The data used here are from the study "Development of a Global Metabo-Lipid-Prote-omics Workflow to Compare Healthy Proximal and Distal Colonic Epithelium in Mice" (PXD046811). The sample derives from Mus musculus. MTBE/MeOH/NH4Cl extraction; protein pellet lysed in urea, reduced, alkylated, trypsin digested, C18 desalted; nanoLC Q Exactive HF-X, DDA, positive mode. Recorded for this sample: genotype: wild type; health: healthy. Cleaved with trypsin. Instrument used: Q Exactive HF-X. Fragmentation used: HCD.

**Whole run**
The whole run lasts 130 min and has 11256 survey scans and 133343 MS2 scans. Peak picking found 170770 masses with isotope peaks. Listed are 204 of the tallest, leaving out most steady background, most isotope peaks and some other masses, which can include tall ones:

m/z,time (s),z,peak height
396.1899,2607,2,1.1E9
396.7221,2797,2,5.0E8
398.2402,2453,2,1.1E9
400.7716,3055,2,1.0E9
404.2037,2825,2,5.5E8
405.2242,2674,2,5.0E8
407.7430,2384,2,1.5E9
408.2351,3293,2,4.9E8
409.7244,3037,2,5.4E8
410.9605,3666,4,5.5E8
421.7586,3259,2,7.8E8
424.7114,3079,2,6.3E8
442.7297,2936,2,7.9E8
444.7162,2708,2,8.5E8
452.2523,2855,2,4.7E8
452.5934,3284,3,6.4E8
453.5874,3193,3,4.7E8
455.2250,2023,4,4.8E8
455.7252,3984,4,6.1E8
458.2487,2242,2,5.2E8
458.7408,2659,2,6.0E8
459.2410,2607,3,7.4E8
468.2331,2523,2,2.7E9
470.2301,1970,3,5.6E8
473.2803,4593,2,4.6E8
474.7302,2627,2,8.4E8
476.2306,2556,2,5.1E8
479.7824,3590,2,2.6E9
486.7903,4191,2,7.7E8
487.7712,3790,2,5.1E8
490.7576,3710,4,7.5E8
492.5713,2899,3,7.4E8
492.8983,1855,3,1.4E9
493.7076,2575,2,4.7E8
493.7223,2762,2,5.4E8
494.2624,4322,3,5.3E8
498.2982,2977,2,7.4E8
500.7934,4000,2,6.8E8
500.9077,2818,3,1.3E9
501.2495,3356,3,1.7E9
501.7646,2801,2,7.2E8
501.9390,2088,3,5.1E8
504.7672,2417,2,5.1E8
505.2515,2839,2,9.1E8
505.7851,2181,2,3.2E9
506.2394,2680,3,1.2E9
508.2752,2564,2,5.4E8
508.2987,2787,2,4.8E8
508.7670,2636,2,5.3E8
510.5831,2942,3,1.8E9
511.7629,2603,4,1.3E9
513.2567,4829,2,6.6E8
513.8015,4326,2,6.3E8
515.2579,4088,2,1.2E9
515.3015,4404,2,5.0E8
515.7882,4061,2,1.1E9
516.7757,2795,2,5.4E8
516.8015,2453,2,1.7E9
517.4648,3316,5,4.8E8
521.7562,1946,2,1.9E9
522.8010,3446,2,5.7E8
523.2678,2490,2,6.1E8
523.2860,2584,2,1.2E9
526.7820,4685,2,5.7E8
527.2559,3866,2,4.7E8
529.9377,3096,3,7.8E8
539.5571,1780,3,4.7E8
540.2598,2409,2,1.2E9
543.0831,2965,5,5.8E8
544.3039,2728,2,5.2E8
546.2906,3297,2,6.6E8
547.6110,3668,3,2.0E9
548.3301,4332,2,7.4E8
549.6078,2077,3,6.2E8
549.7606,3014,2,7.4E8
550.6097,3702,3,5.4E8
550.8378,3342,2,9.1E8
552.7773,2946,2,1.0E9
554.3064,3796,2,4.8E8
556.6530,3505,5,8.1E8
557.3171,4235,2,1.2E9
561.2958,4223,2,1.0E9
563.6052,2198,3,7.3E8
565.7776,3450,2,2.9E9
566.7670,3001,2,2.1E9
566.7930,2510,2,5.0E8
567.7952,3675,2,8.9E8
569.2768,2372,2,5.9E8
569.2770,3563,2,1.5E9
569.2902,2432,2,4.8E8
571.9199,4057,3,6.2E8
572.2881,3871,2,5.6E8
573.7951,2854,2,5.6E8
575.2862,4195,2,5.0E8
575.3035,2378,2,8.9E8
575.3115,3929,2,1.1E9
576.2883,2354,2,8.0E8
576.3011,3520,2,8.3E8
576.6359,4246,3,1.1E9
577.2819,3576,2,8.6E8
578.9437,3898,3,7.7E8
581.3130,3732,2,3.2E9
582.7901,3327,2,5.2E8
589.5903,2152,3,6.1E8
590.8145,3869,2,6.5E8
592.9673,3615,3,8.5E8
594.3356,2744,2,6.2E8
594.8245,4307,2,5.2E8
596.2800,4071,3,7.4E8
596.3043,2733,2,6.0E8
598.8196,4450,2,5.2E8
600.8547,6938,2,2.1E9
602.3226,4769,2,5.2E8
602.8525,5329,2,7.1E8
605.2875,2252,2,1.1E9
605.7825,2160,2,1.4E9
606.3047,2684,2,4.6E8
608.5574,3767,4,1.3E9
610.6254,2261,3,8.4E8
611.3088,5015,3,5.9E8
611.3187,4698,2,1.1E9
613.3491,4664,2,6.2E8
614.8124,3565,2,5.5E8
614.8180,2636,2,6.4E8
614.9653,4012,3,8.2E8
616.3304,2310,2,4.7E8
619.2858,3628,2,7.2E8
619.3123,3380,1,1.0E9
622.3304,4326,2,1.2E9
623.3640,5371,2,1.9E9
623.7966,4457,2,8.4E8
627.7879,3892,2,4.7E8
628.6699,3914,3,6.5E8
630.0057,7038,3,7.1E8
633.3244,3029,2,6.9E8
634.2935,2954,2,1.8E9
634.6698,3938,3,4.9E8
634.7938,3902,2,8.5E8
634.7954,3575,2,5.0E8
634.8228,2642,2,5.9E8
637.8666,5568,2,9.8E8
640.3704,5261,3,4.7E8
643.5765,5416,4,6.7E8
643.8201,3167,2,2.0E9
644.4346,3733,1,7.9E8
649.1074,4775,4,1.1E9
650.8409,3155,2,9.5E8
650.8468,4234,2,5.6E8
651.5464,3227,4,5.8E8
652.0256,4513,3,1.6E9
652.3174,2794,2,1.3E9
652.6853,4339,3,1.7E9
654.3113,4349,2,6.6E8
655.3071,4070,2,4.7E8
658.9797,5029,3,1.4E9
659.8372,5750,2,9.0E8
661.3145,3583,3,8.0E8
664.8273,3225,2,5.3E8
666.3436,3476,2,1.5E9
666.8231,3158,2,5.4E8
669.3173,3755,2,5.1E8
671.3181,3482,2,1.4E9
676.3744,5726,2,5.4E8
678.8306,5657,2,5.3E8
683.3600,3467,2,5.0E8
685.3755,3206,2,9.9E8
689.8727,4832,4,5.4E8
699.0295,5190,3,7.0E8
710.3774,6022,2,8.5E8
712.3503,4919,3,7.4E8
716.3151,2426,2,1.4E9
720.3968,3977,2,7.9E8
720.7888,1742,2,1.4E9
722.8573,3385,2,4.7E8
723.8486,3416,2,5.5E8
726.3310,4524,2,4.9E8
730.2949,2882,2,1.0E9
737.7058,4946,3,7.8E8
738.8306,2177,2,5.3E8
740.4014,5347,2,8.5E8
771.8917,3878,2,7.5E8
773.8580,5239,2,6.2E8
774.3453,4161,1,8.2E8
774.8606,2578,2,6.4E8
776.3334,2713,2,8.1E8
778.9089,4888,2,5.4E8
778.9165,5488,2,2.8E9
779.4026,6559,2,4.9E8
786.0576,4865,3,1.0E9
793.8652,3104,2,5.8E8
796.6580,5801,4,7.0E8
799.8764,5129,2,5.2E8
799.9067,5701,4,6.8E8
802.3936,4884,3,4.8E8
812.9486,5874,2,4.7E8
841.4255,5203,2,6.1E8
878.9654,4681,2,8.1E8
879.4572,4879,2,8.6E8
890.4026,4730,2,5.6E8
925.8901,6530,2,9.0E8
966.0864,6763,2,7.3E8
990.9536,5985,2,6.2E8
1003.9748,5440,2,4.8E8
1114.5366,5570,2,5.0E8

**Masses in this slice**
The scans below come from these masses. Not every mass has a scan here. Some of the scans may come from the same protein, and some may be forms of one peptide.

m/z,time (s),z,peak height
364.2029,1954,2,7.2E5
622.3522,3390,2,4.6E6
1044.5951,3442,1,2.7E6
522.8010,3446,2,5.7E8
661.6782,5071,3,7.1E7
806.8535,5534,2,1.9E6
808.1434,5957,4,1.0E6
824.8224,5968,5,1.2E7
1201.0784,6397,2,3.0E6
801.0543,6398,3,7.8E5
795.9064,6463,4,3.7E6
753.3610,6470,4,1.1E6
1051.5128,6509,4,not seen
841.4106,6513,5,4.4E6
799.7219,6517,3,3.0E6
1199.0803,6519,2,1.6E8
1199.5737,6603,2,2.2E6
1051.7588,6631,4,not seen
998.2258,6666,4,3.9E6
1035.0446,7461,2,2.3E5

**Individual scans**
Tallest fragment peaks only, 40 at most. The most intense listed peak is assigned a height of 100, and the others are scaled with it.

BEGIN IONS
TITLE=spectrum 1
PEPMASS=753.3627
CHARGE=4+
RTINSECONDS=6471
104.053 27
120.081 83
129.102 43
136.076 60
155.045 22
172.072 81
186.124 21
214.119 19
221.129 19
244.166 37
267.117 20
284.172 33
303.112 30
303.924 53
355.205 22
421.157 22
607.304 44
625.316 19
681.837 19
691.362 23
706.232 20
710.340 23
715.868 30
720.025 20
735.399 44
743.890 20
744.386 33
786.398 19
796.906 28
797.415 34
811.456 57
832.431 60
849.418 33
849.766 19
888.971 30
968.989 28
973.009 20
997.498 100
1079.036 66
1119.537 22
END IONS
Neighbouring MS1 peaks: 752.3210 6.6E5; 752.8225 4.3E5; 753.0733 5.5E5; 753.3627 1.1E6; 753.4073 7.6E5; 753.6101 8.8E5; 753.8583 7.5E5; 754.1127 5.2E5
Putative peptide: GNMYTSSLYGC[Carbamidomethyl]LASLLSHHSAQELAGSR
Assignment confidence: 90%
Ion assignments:
796.906  y15++
832.431  y16++ +A
888.971  y17++ +L
968.989  y18++ +C[Carbamidomethyl]
997.498  y19++ +G
1079.036  y20++ +Y
786.398  y22+++ +SL
172.072  b2 +GN
303.112  b3 +M
744.386  y14-H2O++
155.045  b2-NH3
104.053  imm M
136.076  imm Y
797.415  y15++ M+1

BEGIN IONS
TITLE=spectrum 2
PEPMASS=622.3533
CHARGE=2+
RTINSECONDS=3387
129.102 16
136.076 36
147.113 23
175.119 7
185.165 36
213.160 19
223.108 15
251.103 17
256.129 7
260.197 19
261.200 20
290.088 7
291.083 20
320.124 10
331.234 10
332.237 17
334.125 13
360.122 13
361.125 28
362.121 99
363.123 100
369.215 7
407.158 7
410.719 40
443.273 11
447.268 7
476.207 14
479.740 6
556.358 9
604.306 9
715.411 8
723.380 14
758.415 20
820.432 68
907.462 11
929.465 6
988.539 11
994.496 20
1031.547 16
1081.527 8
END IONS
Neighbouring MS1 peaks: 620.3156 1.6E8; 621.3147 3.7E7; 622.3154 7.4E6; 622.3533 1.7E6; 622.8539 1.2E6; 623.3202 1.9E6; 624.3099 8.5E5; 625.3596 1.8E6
Putative peptide: LVSSVSDLPK[Carbamyl]R
Assignment confidence: 75%
Ion assignments:
175.119  y1 +R
443.273  y3 +PK[Carbamyl]
556.358  y4 +L
758.415  y6 +SD
1031.547  y9 +SSV
213.160  b2 +LV
369.215  b4-H2O
185.165  a2

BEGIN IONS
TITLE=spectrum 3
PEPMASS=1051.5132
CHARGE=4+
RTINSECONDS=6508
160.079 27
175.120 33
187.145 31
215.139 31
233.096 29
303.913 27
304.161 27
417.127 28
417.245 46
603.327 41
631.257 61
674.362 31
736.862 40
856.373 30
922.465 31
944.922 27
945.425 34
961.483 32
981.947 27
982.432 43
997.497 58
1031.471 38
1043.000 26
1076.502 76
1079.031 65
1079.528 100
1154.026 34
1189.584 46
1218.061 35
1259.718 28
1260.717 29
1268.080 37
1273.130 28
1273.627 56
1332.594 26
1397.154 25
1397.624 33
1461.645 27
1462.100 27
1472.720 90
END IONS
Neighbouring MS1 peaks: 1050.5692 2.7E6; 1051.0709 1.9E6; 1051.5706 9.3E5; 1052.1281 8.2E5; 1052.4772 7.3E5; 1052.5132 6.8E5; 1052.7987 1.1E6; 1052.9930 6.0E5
Putative peptide: TKASLYLSTNNGNMYTSSLYGC[Carbamidomethyl]LASLLSHHSAQELAGSR
Assignment confidence: 60%
Ion assignments:
175.120  y1 +R
997.497  y19++
1079.031  y20++ +Y
1273.130  y24++
1397.154  b26-H2O++
1079.528  y20++ M+1
1273.627  y24++ M+1
Another precursor seems to contribute: TLGEDDPWLDDTAAWIER, 2+, precursor 1051.99. Ions: b2 215.139, y2 304.161, y3 417.245, y4 603.327, b6 631.257, y5 674.362, y9 1076.502, y10 1189.584, y12 1472.720

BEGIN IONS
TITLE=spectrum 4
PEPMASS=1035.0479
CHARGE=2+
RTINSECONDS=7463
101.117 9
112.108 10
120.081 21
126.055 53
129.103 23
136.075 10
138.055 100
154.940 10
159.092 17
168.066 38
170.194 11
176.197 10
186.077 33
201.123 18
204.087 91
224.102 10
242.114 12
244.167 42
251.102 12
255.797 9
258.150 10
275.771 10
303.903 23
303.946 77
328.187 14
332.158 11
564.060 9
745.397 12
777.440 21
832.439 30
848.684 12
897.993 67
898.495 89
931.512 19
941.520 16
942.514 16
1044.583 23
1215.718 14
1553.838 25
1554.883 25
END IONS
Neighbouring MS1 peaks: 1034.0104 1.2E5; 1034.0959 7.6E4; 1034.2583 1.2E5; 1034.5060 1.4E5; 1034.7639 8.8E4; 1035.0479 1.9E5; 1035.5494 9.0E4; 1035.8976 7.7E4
Putative peptide: DASPGSPLEK[Carbamyl]LVSSVSDLPK
Assignment confidence: 35%
Ion assignments:
244.167  y2 +PK
745.397  y7
832.439  y8 +S
931.512  y9 +V
1044.583  y10 +L
1215.718  y11 +K[Carbamyl]
1554.883  y14 +PLE
898.495  y17++ +PGS
129.103  y1-H2O
224.102  internal-SPG-H2O
242.114  internal-SPG

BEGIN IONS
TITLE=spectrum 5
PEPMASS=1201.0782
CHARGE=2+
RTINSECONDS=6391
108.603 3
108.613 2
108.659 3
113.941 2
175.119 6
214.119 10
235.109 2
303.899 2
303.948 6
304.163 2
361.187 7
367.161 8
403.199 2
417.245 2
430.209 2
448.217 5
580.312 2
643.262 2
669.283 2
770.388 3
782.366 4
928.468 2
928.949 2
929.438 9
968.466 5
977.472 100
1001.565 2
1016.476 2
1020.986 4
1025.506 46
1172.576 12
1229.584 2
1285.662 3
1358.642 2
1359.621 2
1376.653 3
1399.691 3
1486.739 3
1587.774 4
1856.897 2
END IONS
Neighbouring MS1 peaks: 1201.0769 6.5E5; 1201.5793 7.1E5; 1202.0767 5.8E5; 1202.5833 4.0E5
Putative peptide: VNFSPPGDTSNLFPGTW[Trp->Kynurenin]YLER
Assignment confidence: 90%
Ion assignments:
175.119  y1 +R
304.163  y2 +E
417.245  y3 +L
580.312  y4 +Y
770.388  y5 +W[Trp->Kynurenin]
928.468  y7 +GT
1025.506  y8 +P
1172.576  y9 +F
1285.662  y10 +L
1399.691  y11 +N
1486.739  y12 +S
1587.774  y13 +T
1856.897  y16 +PGD
928.949  y16++
977.472  y17++ +P
1020.986  y18++ +S
214.119  b2 +VN
361.187  b3 +F
448.217  b4 +S
1229.584  b12
1376.653  b13 +F
968.466  y17-H2O++
430.209  b4-H2O
1358.642  b13-H2O
1359.621  b13-NH3
235.109  internal-FS
367.161  internal-PPGD
403.199  internal-FPGT

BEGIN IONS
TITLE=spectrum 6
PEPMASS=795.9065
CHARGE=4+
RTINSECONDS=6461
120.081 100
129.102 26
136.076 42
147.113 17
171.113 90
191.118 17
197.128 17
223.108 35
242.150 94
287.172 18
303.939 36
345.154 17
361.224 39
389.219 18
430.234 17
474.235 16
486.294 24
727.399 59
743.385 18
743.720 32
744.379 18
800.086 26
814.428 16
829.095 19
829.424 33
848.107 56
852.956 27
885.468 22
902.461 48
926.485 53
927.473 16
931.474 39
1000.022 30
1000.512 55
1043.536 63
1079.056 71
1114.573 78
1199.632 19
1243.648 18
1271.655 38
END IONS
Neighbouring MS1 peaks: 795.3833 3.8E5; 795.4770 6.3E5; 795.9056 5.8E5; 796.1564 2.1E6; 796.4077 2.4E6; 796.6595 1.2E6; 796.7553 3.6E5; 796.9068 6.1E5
Putative peptide: IGAFSYGSGLAASFFSFRVSKDASPGSPLEK
Assignment confidence: 99%
Ion assignments:
147.113  y1 +K
486.294  y4 +PLE
727.399  y7 +PGS
814.428  y8 +S
885.468  y9 +A
852.956  y16++
926.485  y17++ +F
1000.022  y18++ +F
1043.536  y19++ +S
1079.056  y20++ +A
1114.573  y21++ +A
743.385  y21+++
1199.632  y23++ +GL
800.086  y23+++
829.095  y24+++ +S
1271.655  y25++ +G
848.107  y25+++
902.461  y26+++ +Y
171.113  b2 +IG
242.150  b3 +A
389.219  b4 +F
931.474  b28+++
129.102  y1-H2O
361.224  a4
430.234  internal-VSKD
120.081  imm F
136.076  imm Y
743.720  y21+++ M+1
829.424  y24+++ M+1

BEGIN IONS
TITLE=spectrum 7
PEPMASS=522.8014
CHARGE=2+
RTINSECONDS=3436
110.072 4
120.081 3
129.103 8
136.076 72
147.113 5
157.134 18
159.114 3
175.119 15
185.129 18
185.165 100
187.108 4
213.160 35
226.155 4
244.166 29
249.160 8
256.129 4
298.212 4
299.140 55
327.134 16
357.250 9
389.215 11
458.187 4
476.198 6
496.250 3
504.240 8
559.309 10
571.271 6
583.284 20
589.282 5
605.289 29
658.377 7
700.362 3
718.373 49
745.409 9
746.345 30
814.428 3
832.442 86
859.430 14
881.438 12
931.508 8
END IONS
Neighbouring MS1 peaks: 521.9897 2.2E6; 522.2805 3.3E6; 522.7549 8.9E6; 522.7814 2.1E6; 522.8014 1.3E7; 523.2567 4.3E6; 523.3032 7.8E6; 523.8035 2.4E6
Putative peptide: LVSSVSDLPK
Assignment confidence: 99%
Ion assignments:
147.113  y1 +K
244.166  y2 +P
357.250  y3 +L
559.309  y5 +SD
658.377  y6 +V
745.409  y7 +S
832.442  y8 +S
931.508  y9 +V
213.160  b2 +LV
129.103  y1-H2O
226.155  y2-H2O
814.428  y8-H2O
185.165  a2
159.114  internal-VS-CO
187.108  internal-VS
Another precursor seems to contribute: ALIYSASYR, 2+, precursor 522.28. Ions: y1 175.119, b2 185.129, b3 298.212, y4 496.250, y5 583.284, y6 746.345, y7 859.430

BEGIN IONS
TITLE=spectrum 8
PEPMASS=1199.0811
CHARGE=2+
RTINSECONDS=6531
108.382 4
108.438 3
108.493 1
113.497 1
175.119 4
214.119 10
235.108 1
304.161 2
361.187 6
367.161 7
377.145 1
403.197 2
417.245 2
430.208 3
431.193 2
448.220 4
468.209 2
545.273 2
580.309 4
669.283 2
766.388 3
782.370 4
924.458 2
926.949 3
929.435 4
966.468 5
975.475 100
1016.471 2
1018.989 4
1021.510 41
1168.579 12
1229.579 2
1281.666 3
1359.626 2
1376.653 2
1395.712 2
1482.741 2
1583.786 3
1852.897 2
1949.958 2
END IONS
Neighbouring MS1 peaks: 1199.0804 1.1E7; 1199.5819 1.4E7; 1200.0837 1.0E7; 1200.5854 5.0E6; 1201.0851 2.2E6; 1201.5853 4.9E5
Compared with scan 5, the neutral mass is about 3.99 Da lighter. The peaks in common include scan 5's b3, b4, b12, b13, y1, y2, y3 and y4. Moved by the same mass: that scan's y5 to 766.388, y7 to 924.458, y8 to 1021.510, y9 to 1168.579, y10 to 1281.666.
Putative peptide: VNFSPPGDTSNLFPGTWYLER
Assignment confidence: 99%
Ion assignments:
175.119  y1 +R
304.161  y2 +E
417.245  y3 +L
580.309  y4 +Y
766.388  y5 +W
924.458  y7 +GT
1021.510  y8 +P
1168.579  y9 +F
1281.666  y10 +L
1395.712  y11 +N
1482.741  y12 +S
1583.786  y13 +T
1852.897  y16 +PGD
926.949  y16++
975.475  y17++ +P
1018.989  y18++ +S
214.119  b2 +VN
361.187  b3 +F
448.220  b4 +S
545.273  b5 +P
1229.579  b12
1376.653  b13 +F
966.468  y17-H2O++
430.208  b4-H2O
431.193  b4-NH3
1359.626  b13-NH3
235.108  internal-FS
367.161  internal-PPGD
403.197  internal-FPGT
468.209  internal-PPGDT

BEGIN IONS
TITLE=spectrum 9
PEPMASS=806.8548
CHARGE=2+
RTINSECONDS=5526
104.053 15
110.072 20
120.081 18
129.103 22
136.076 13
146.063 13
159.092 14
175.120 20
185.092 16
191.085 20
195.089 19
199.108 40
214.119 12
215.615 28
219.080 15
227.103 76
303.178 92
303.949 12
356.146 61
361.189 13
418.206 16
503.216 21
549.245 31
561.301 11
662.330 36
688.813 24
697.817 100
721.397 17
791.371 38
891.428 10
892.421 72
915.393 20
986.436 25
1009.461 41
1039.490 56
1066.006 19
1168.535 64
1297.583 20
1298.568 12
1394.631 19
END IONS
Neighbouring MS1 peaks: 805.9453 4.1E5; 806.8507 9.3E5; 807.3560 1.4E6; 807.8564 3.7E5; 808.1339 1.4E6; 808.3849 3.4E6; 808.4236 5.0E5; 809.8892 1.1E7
Putative peptide: MSPEEFTEIMN[Deamidated]QR
Assignment confidence: 99%
Ion assignments:
175.120  y1 +R
303.178  y2 +Q
418.206  y3 +N[Deamidated]
549.245  y4 +M
662.330  y5 +I
791.371  y6 +E
892.421  y7 +T
1039.490  y8 +F
1168.535  y9 +E
1297.583  y10 +E
1394.631  y11 +P
697.817  y11++
219.080  b2 +MS
688.813  y11-H2O++
191.085  a2
185.092  internal-SP
199.108  internal-PE-CO
227.103  internal-PE
356.146  internal-PEE
503.216  internal-PEEF
104.053  imm M
120.081  imm F

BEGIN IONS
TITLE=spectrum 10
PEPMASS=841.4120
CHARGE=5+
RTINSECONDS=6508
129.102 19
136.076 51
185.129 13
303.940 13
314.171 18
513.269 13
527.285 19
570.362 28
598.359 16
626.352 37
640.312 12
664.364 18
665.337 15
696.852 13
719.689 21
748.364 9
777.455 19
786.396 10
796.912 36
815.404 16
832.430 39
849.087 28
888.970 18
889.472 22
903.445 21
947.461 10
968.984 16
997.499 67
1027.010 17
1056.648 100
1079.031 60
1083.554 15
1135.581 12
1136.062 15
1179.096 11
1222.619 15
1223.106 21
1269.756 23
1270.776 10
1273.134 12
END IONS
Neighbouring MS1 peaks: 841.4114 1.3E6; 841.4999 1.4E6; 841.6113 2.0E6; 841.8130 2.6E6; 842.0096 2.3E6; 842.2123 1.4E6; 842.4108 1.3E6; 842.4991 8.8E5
Compared with scan 1, the neutral mass is about 1192.60 Da heavier. Recurring here: scan 1's y15++, y16++, y17++, y18++, y19++, y20++ and y22+++.
Putative peptide: TKASLYLSTNNGNMYTSSLYGC[Carbamidomethyl]LASLLSHHSAQELAGSR
Assignment confidence: 90%
Ion assignments:
640.312  y12++
696.852  y13++ +L
796.912  y15++ +SL
832.430  y16++ +A
888.970  y17++ +L
968.984  y18++ +C[Carbamidomethyl]
997.499  y19++ +G
665.337  y19+++
1079.031  y20++ +Y
719.689  y20+++
1135.581  y21++ +L
1179.096  y22++ +S
786.396  y22+++
1222.619  y23++ +S
815.404  y23+++
1273.134  y24++ +T
849.087  y24+++
903.445  y25+++ +Y
664.364  b6
777.455  b7 +L
748.364  b14++
136.076  imm Y
889.472  y17++ M+1
Another precursor seems to contribute: IAEVGGVPYLLPLVNK, 2+, precursor 841.50. Ions: b2 185.129, b3 314.171, b6 527.285, y5 570.362, b7 626.352, y9 1056.648, y12 1269.756

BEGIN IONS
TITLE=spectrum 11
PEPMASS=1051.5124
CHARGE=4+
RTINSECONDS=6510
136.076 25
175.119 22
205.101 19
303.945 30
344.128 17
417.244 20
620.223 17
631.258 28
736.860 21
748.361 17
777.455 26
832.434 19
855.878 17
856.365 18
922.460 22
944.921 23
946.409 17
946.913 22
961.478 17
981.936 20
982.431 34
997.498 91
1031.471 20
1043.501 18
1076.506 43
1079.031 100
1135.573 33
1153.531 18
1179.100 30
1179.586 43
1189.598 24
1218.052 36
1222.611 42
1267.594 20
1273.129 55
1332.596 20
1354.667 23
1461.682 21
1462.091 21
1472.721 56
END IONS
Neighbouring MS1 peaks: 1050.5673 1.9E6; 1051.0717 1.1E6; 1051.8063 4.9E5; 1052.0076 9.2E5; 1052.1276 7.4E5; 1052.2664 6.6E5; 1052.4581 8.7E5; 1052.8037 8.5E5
The same neutral mass as scan 10, at another charge and at about the same time. Shared peaks include that scan's b14++, y16++, y19++, y20++, y21++, y22++, y23++ and y24++.
Putative peptide: TKASLYLSTNNGNMYTSSLYGC[Carbamidomethyl]LASLLSHHSAQELAGSR
Assignment confidence: 90%
Ion assignments:
175.119  y1 +R
832.434  y16++
997.498  y19++ +GC[Carbamidomethyl]L
1079.031  y20++ +Y
1135.573  y21++ +L
1179.100  y22++ +S
1222.611  y23++ +S
1273.129  y24++ +T
1354.667  y25++ +Y
777.455  b7
748.361  b14++
136.076  imm Y
Another precursor seems to contribute: TLGEDDPWLDDTAAWIER, 2+, precursor 1051.99. Ions: y3 417.244, b6 631.258, y8 961.478, y9 1076.506, y12 1472.721

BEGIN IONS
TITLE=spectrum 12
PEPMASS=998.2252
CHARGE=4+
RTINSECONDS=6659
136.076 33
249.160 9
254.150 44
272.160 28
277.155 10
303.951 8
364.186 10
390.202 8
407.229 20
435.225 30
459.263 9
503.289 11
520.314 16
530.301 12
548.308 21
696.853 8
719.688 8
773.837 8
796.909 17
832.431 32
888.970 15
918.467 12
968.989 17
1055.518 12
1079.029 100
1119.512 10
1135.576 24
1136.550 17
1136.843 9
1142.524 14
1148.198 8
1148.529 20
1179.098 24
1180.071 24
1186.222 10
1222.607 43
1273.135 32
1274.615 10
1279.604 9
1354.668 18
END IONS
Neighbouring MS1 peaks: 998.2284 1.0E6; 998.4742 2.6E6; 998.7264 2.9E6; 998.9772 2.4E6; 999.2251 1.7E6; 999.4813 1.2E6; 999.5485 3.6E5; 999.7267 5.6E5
Compared with scan 11, this peptide measures about 213.15 Da lighter. The peaks in common include scan 11's y16++, y20++, y21++, y22++, y23++, y24++ and y25++.
Putative peptide: ASLYLSTNNGNM[Oxidation]YTSSLYGC[Carbamidomethyl]LASLLSHHSAQELAGSR
Assignment confidence: 99%
Ion assignments:
503.289  y5
918.467  y9
1055.518  y10 +H
1279.604  y12 +SH
696.853  y13++ +L
796.909  y15++ +SL
832.431  y16++ +A
888.970  y17++ +L
968.989  y18++ +C[Carbamidomethyl]
1079.029  y20++ +YG
719.688  y20+++
1135.576  y21++ +L
1179.098  y22++ +S
1222.607  y23++ +S
1273.135  y24++ +T
1354.668  y25++ +Y
1148.198  y32+++
272.160  b3 +ASL
435.225  b4 +Y
548.308  b5 +L
254.150  b3-H2O
530.301  b5-H2O
407.229  a4
520.314  a5
249.160  internal-LY-CO
277.155  internal-LY
364.186  internal-SLY
136.076  imm Y
1148.529  y32+++ M+1

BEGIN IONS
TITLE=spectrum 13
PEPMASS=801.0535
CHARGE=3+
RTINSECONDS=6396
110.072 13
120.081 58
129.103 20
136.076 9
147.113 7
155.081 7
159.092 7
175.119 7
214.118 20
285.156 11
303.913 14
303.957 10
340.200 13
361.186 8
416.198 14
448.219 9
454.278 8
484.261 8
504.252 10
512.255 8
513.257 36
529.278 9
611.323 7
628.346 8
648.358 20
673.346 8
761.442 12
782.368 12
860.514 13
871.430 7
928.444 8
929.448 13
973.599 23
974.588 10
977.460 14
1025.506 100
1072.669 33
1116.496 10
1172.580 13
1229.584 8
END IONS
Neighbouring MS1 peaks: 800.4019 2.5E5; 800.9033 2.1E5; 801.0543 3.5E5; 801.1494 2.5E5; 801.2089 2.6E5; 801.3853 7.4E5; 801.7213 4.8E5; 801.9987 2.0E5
Putative peptide: VNFSPPGDTSNLFPGTW[Trp->Kynurenin]YLER
Assignment confidence: 35%
Ion assignments:
175.119  y1 +R
871.430  y6
928.444  y7 +G
1025.506  y8 +P
513.257  y8++
1172.580  y9 +F
214.118  b2 +VN
361.186  b3 +F
448.219  b4 +S
1116.496  b11
1229.584  b12 +L
504.252  y8-H2O++
155.081  internal-PG
120.081  imm F
136.076  imm Y
159.092  imm W

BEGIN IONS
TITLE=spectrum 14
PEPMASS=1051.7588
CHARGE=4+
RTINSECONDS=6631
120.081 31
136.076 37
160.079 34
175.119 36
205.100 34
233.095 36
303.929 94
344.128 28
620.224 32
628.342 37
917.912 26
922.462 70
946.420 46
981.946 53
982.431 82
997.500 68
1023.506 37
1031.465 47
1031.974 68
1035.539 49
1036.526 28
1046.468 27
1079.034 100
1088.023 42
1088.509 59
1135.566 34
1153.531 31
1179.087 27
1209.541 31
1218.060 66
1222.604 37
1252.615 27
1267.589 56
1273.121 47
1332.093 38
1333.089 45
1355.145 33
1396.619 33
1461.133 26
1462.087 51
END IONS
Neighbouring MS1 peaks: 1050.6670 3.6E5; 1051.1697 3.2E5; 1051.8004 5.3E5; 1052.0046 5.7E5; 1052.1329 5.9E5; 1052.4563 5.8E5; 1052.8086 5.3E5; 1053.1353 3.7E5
Putative peptide: TKASLYLSTNN[Deamidated]GNMYTSSLYGC[Carbamidomethyl]LASLLSHHSAQELAGSR
Assignment confidence: 40%
Alternatives: TKASLYLSTNNGN[Deamidated]MYTSSLYGC[Carbamidomethyl]LASLLSHHSAQELAGSR, 5%; TKASLYLSTN[Deamidated]NGNMYTSSLYGC[Carbamidomethyl]LASLLSHHSAQELAGSR, 5%
Same sequence; the site is what is uncertain.
Ion assignments, taking the likeliest candidate:
175.119  y1 +R
997.500  y19++
1079.034  y20++ +Y
1135.566  y21++ +L
1179.087  y22++ +S
1222.604  y23++ +S
1273.121  y24++ +T
136.076  imm Y

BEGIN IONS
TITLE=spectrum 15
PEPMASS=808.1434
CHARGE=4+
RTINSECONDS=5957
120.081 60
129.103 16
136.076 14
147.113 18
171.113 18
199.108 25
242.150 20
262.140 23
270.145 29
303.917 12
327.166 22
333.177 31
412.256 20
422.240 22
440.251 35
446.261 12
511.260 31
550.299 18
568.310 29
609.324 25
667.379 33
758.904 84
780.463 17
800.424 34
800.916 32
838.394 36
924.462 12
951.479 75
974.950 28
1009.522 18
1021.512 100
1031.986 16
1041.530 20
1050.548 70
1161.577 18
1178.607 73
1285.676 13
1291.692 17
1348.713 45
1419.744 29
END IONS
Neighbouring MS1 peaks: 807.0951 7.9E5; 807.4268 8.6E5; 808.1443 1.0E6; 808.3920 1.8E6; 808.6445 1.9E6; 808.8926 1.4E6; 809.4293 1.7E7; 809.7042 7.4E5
Putative peptide: EQFYHKVNFSPPGDTSNLFPGTWYLER
Assignment confidence: 60%
Ion assignments:
924.462  y7
1021.512  y8 +P
511.260  y8++
974.950  b17++
120.081  imm F
136.076  imm Y

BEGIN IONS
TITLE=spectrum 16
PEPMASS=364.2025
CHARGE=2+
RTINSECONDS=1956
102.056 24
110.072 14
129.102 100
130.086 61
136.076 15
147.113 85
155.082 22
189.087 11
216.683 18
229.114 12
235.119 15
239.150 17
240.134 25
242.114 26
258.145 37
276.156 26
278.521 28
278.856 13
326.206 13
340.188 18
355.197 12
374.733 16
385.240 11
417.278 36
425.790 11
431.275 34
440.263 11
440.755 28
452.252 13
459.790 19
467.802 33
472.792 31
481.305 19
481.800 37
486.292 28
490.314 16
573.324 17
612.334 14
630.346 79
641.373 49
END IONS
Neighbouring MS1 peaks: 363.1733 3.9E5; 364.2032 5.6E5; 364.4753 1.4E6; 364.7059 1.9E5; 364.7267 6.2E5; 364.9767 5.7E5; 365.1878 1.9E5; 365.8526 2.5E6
Putative peptide: PGSPLEK
Assignment confidence: 98%
Ion assignments:
147.113  y1 +K
276.156  y2 +E
486.292  y4 +PL
573.324  y5 +S
630.346  y6 +G
155.082  b2 +PG
242.114  b3 +S
452.252  b5 +PL
129.102  y1-H2O
130.086  y1-NH3
258.145  y2-H2O
612.334  y6-H2O
355.197  p-H2O++
340.188  internal-PLE
102.056  imm E

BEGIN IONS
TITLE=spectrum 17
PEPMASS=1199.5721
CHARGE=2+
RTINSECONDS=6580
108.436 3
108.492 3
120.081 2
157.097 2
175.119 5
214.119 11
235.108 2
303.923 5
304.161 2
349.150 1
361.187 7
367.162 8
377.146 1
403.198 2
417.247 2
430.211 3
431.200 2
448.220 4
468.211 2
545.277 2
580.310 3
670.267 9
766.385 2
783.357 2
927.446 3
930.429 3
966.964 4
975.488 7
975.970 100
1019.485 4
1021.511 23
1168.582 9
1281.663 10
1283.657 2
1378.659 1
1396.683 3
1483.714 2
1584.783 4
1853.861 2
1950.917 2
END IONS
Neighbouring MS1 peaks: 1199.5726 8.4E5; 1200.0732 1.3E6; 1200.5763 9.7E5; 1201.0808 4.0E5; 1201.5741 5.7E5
Relative to scan 8, this peptide measures about 0.98 Da heavier. The peaks in common include scan 8's y1, y2, y3, y4, y5, y8, y9 and y10. Shifted by that mass, divided by the ion's charge: that scan's y11 to 1396.683, y12 to 1483.714, y13 to 1584.783, y16 to 1853.861, y16++ to 927.446.
Putative peptide: VNFSPPGDTSN[Deamidated]LFPGTWYLER
Assignment confidence: 99%
Ion assignments:
175.119  y1 +R
304.161  y2 +E
417.247  y3 +L
580.310  y4 +Y
766.385  y5 +W
1021.511  y8 +PGT
1168.582  y9 +F
1281.663  y10 +L
1396.683  y11 +N[Deamidated]
1483.714  y12 +S
1584.783  y13 +T
1853.861  y16 +PGD
927.446  y16++
1950.917  y17 +P
975.970  y17++
1019.485  y18++ +S
214.119  b2 +VN
361.187  b3 +F
448.220  b4 +S
545.277  b5 +P
966.964  y17-H2O++
430.211  b4-H2O
431.200  b4-NH3
235.108  internal-FS
349.150  internal-NFS
367.162  internal-PPGD
403.198  internal-FPGT
468.211  internal-PPGDT
120.081  imm F

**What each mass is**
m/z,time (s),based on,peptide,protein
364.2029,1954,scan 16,PGSPLEK,Hmgcs2 (or a close relative)
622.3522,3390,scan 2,LVSSVSDLPK[Carbamyl]R (uncertain),"Hmgcs2, if the peptide is right"
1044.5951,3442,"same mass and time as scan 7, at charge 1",LVSSVSDLPK,Hmgcs2
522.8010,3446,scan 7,LVSSVSDLPK,Hmgcs2
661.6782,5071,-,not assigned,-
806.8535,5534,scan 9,MSPEEFTEIMN[Deamidated]QR,Hmgcs2
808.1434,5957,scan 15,EQFYHKVNFSPPGDTSNLFPGTWYLER (uncertain),"Hmgcs2, if the peptide is right"
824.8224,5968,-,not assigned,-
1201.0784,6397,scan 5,VNFSPPGDTSNLFPGTW[Trp->Kynurenin]YLER,Hmgcs2
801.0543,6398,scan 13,VNFSPPGDTSNLFPGTW[Trp->Kynurenin]YLER (only a guess),"Hmgcs2, if the peptide is right"
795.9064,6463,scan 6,IGAFSYGSGLAASFFSFRVSKDASPGSPLEK,Hmgcs2
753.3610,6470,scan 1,GNMYTSSLYGC[Carbamidomethyl]LASLLSHHSAQELAGSR,Hmgcs2
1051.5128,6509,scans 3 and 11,TKASLYLSTNNGNMYTSSLYGC[Carbamidomethyl]LASLLSHHSAQELAGSR,Hmgcs2
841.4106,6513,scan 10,TKASLYLSTNNGNMYTSSLYGC[Carbamidomethyl]LASLLSHHSAQELAGSR,Hmgcs2
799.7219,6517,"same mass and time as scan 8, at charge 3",VNFSPPGDTSNLFPGTWYLER,Hmgcs2
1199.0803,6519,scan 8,VNFSPPGDTSNLFPGTWYLER,Hmgcs2
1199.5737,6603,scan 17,VNFSPPGDTSN[Deamidated]LFPGTWYLER,Hmgcs2
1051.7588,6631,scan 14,TKASLYLSTNN[Deamidated]GNMYTSSLYGC[Carbamidomethyl]LASLLSHHSAQELAGSR (only a guess),"Hmgcs2, if the peptide is right"
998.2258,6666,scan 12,ASLYLSTNNGNM[Oxidation]YTSSLYGC[Carbamidomethyl]LASLLSHHSAQELAGSR,Hmgcs2
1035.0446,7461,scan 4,DASPGSPLEK[Carbamyl]LVSSVSDLPK (only a guess),"Hmgcs2, if the peptide is right"

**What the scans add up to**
- Scans 1, 5, 6, 7, 8, 9, 10, 11, 12, 16 and 17: 8 peptides of Hydroxymethylglutaryl-CoA synthase, mitochondrial (Hmgcs2, P54869). These scans cover residues 368-447, 455-467 and 474-494 of its 508 residues. 1 of the peptides could also come from a close relative. Scans 2, 3, 4, 13, 14 and 15 may belong here too.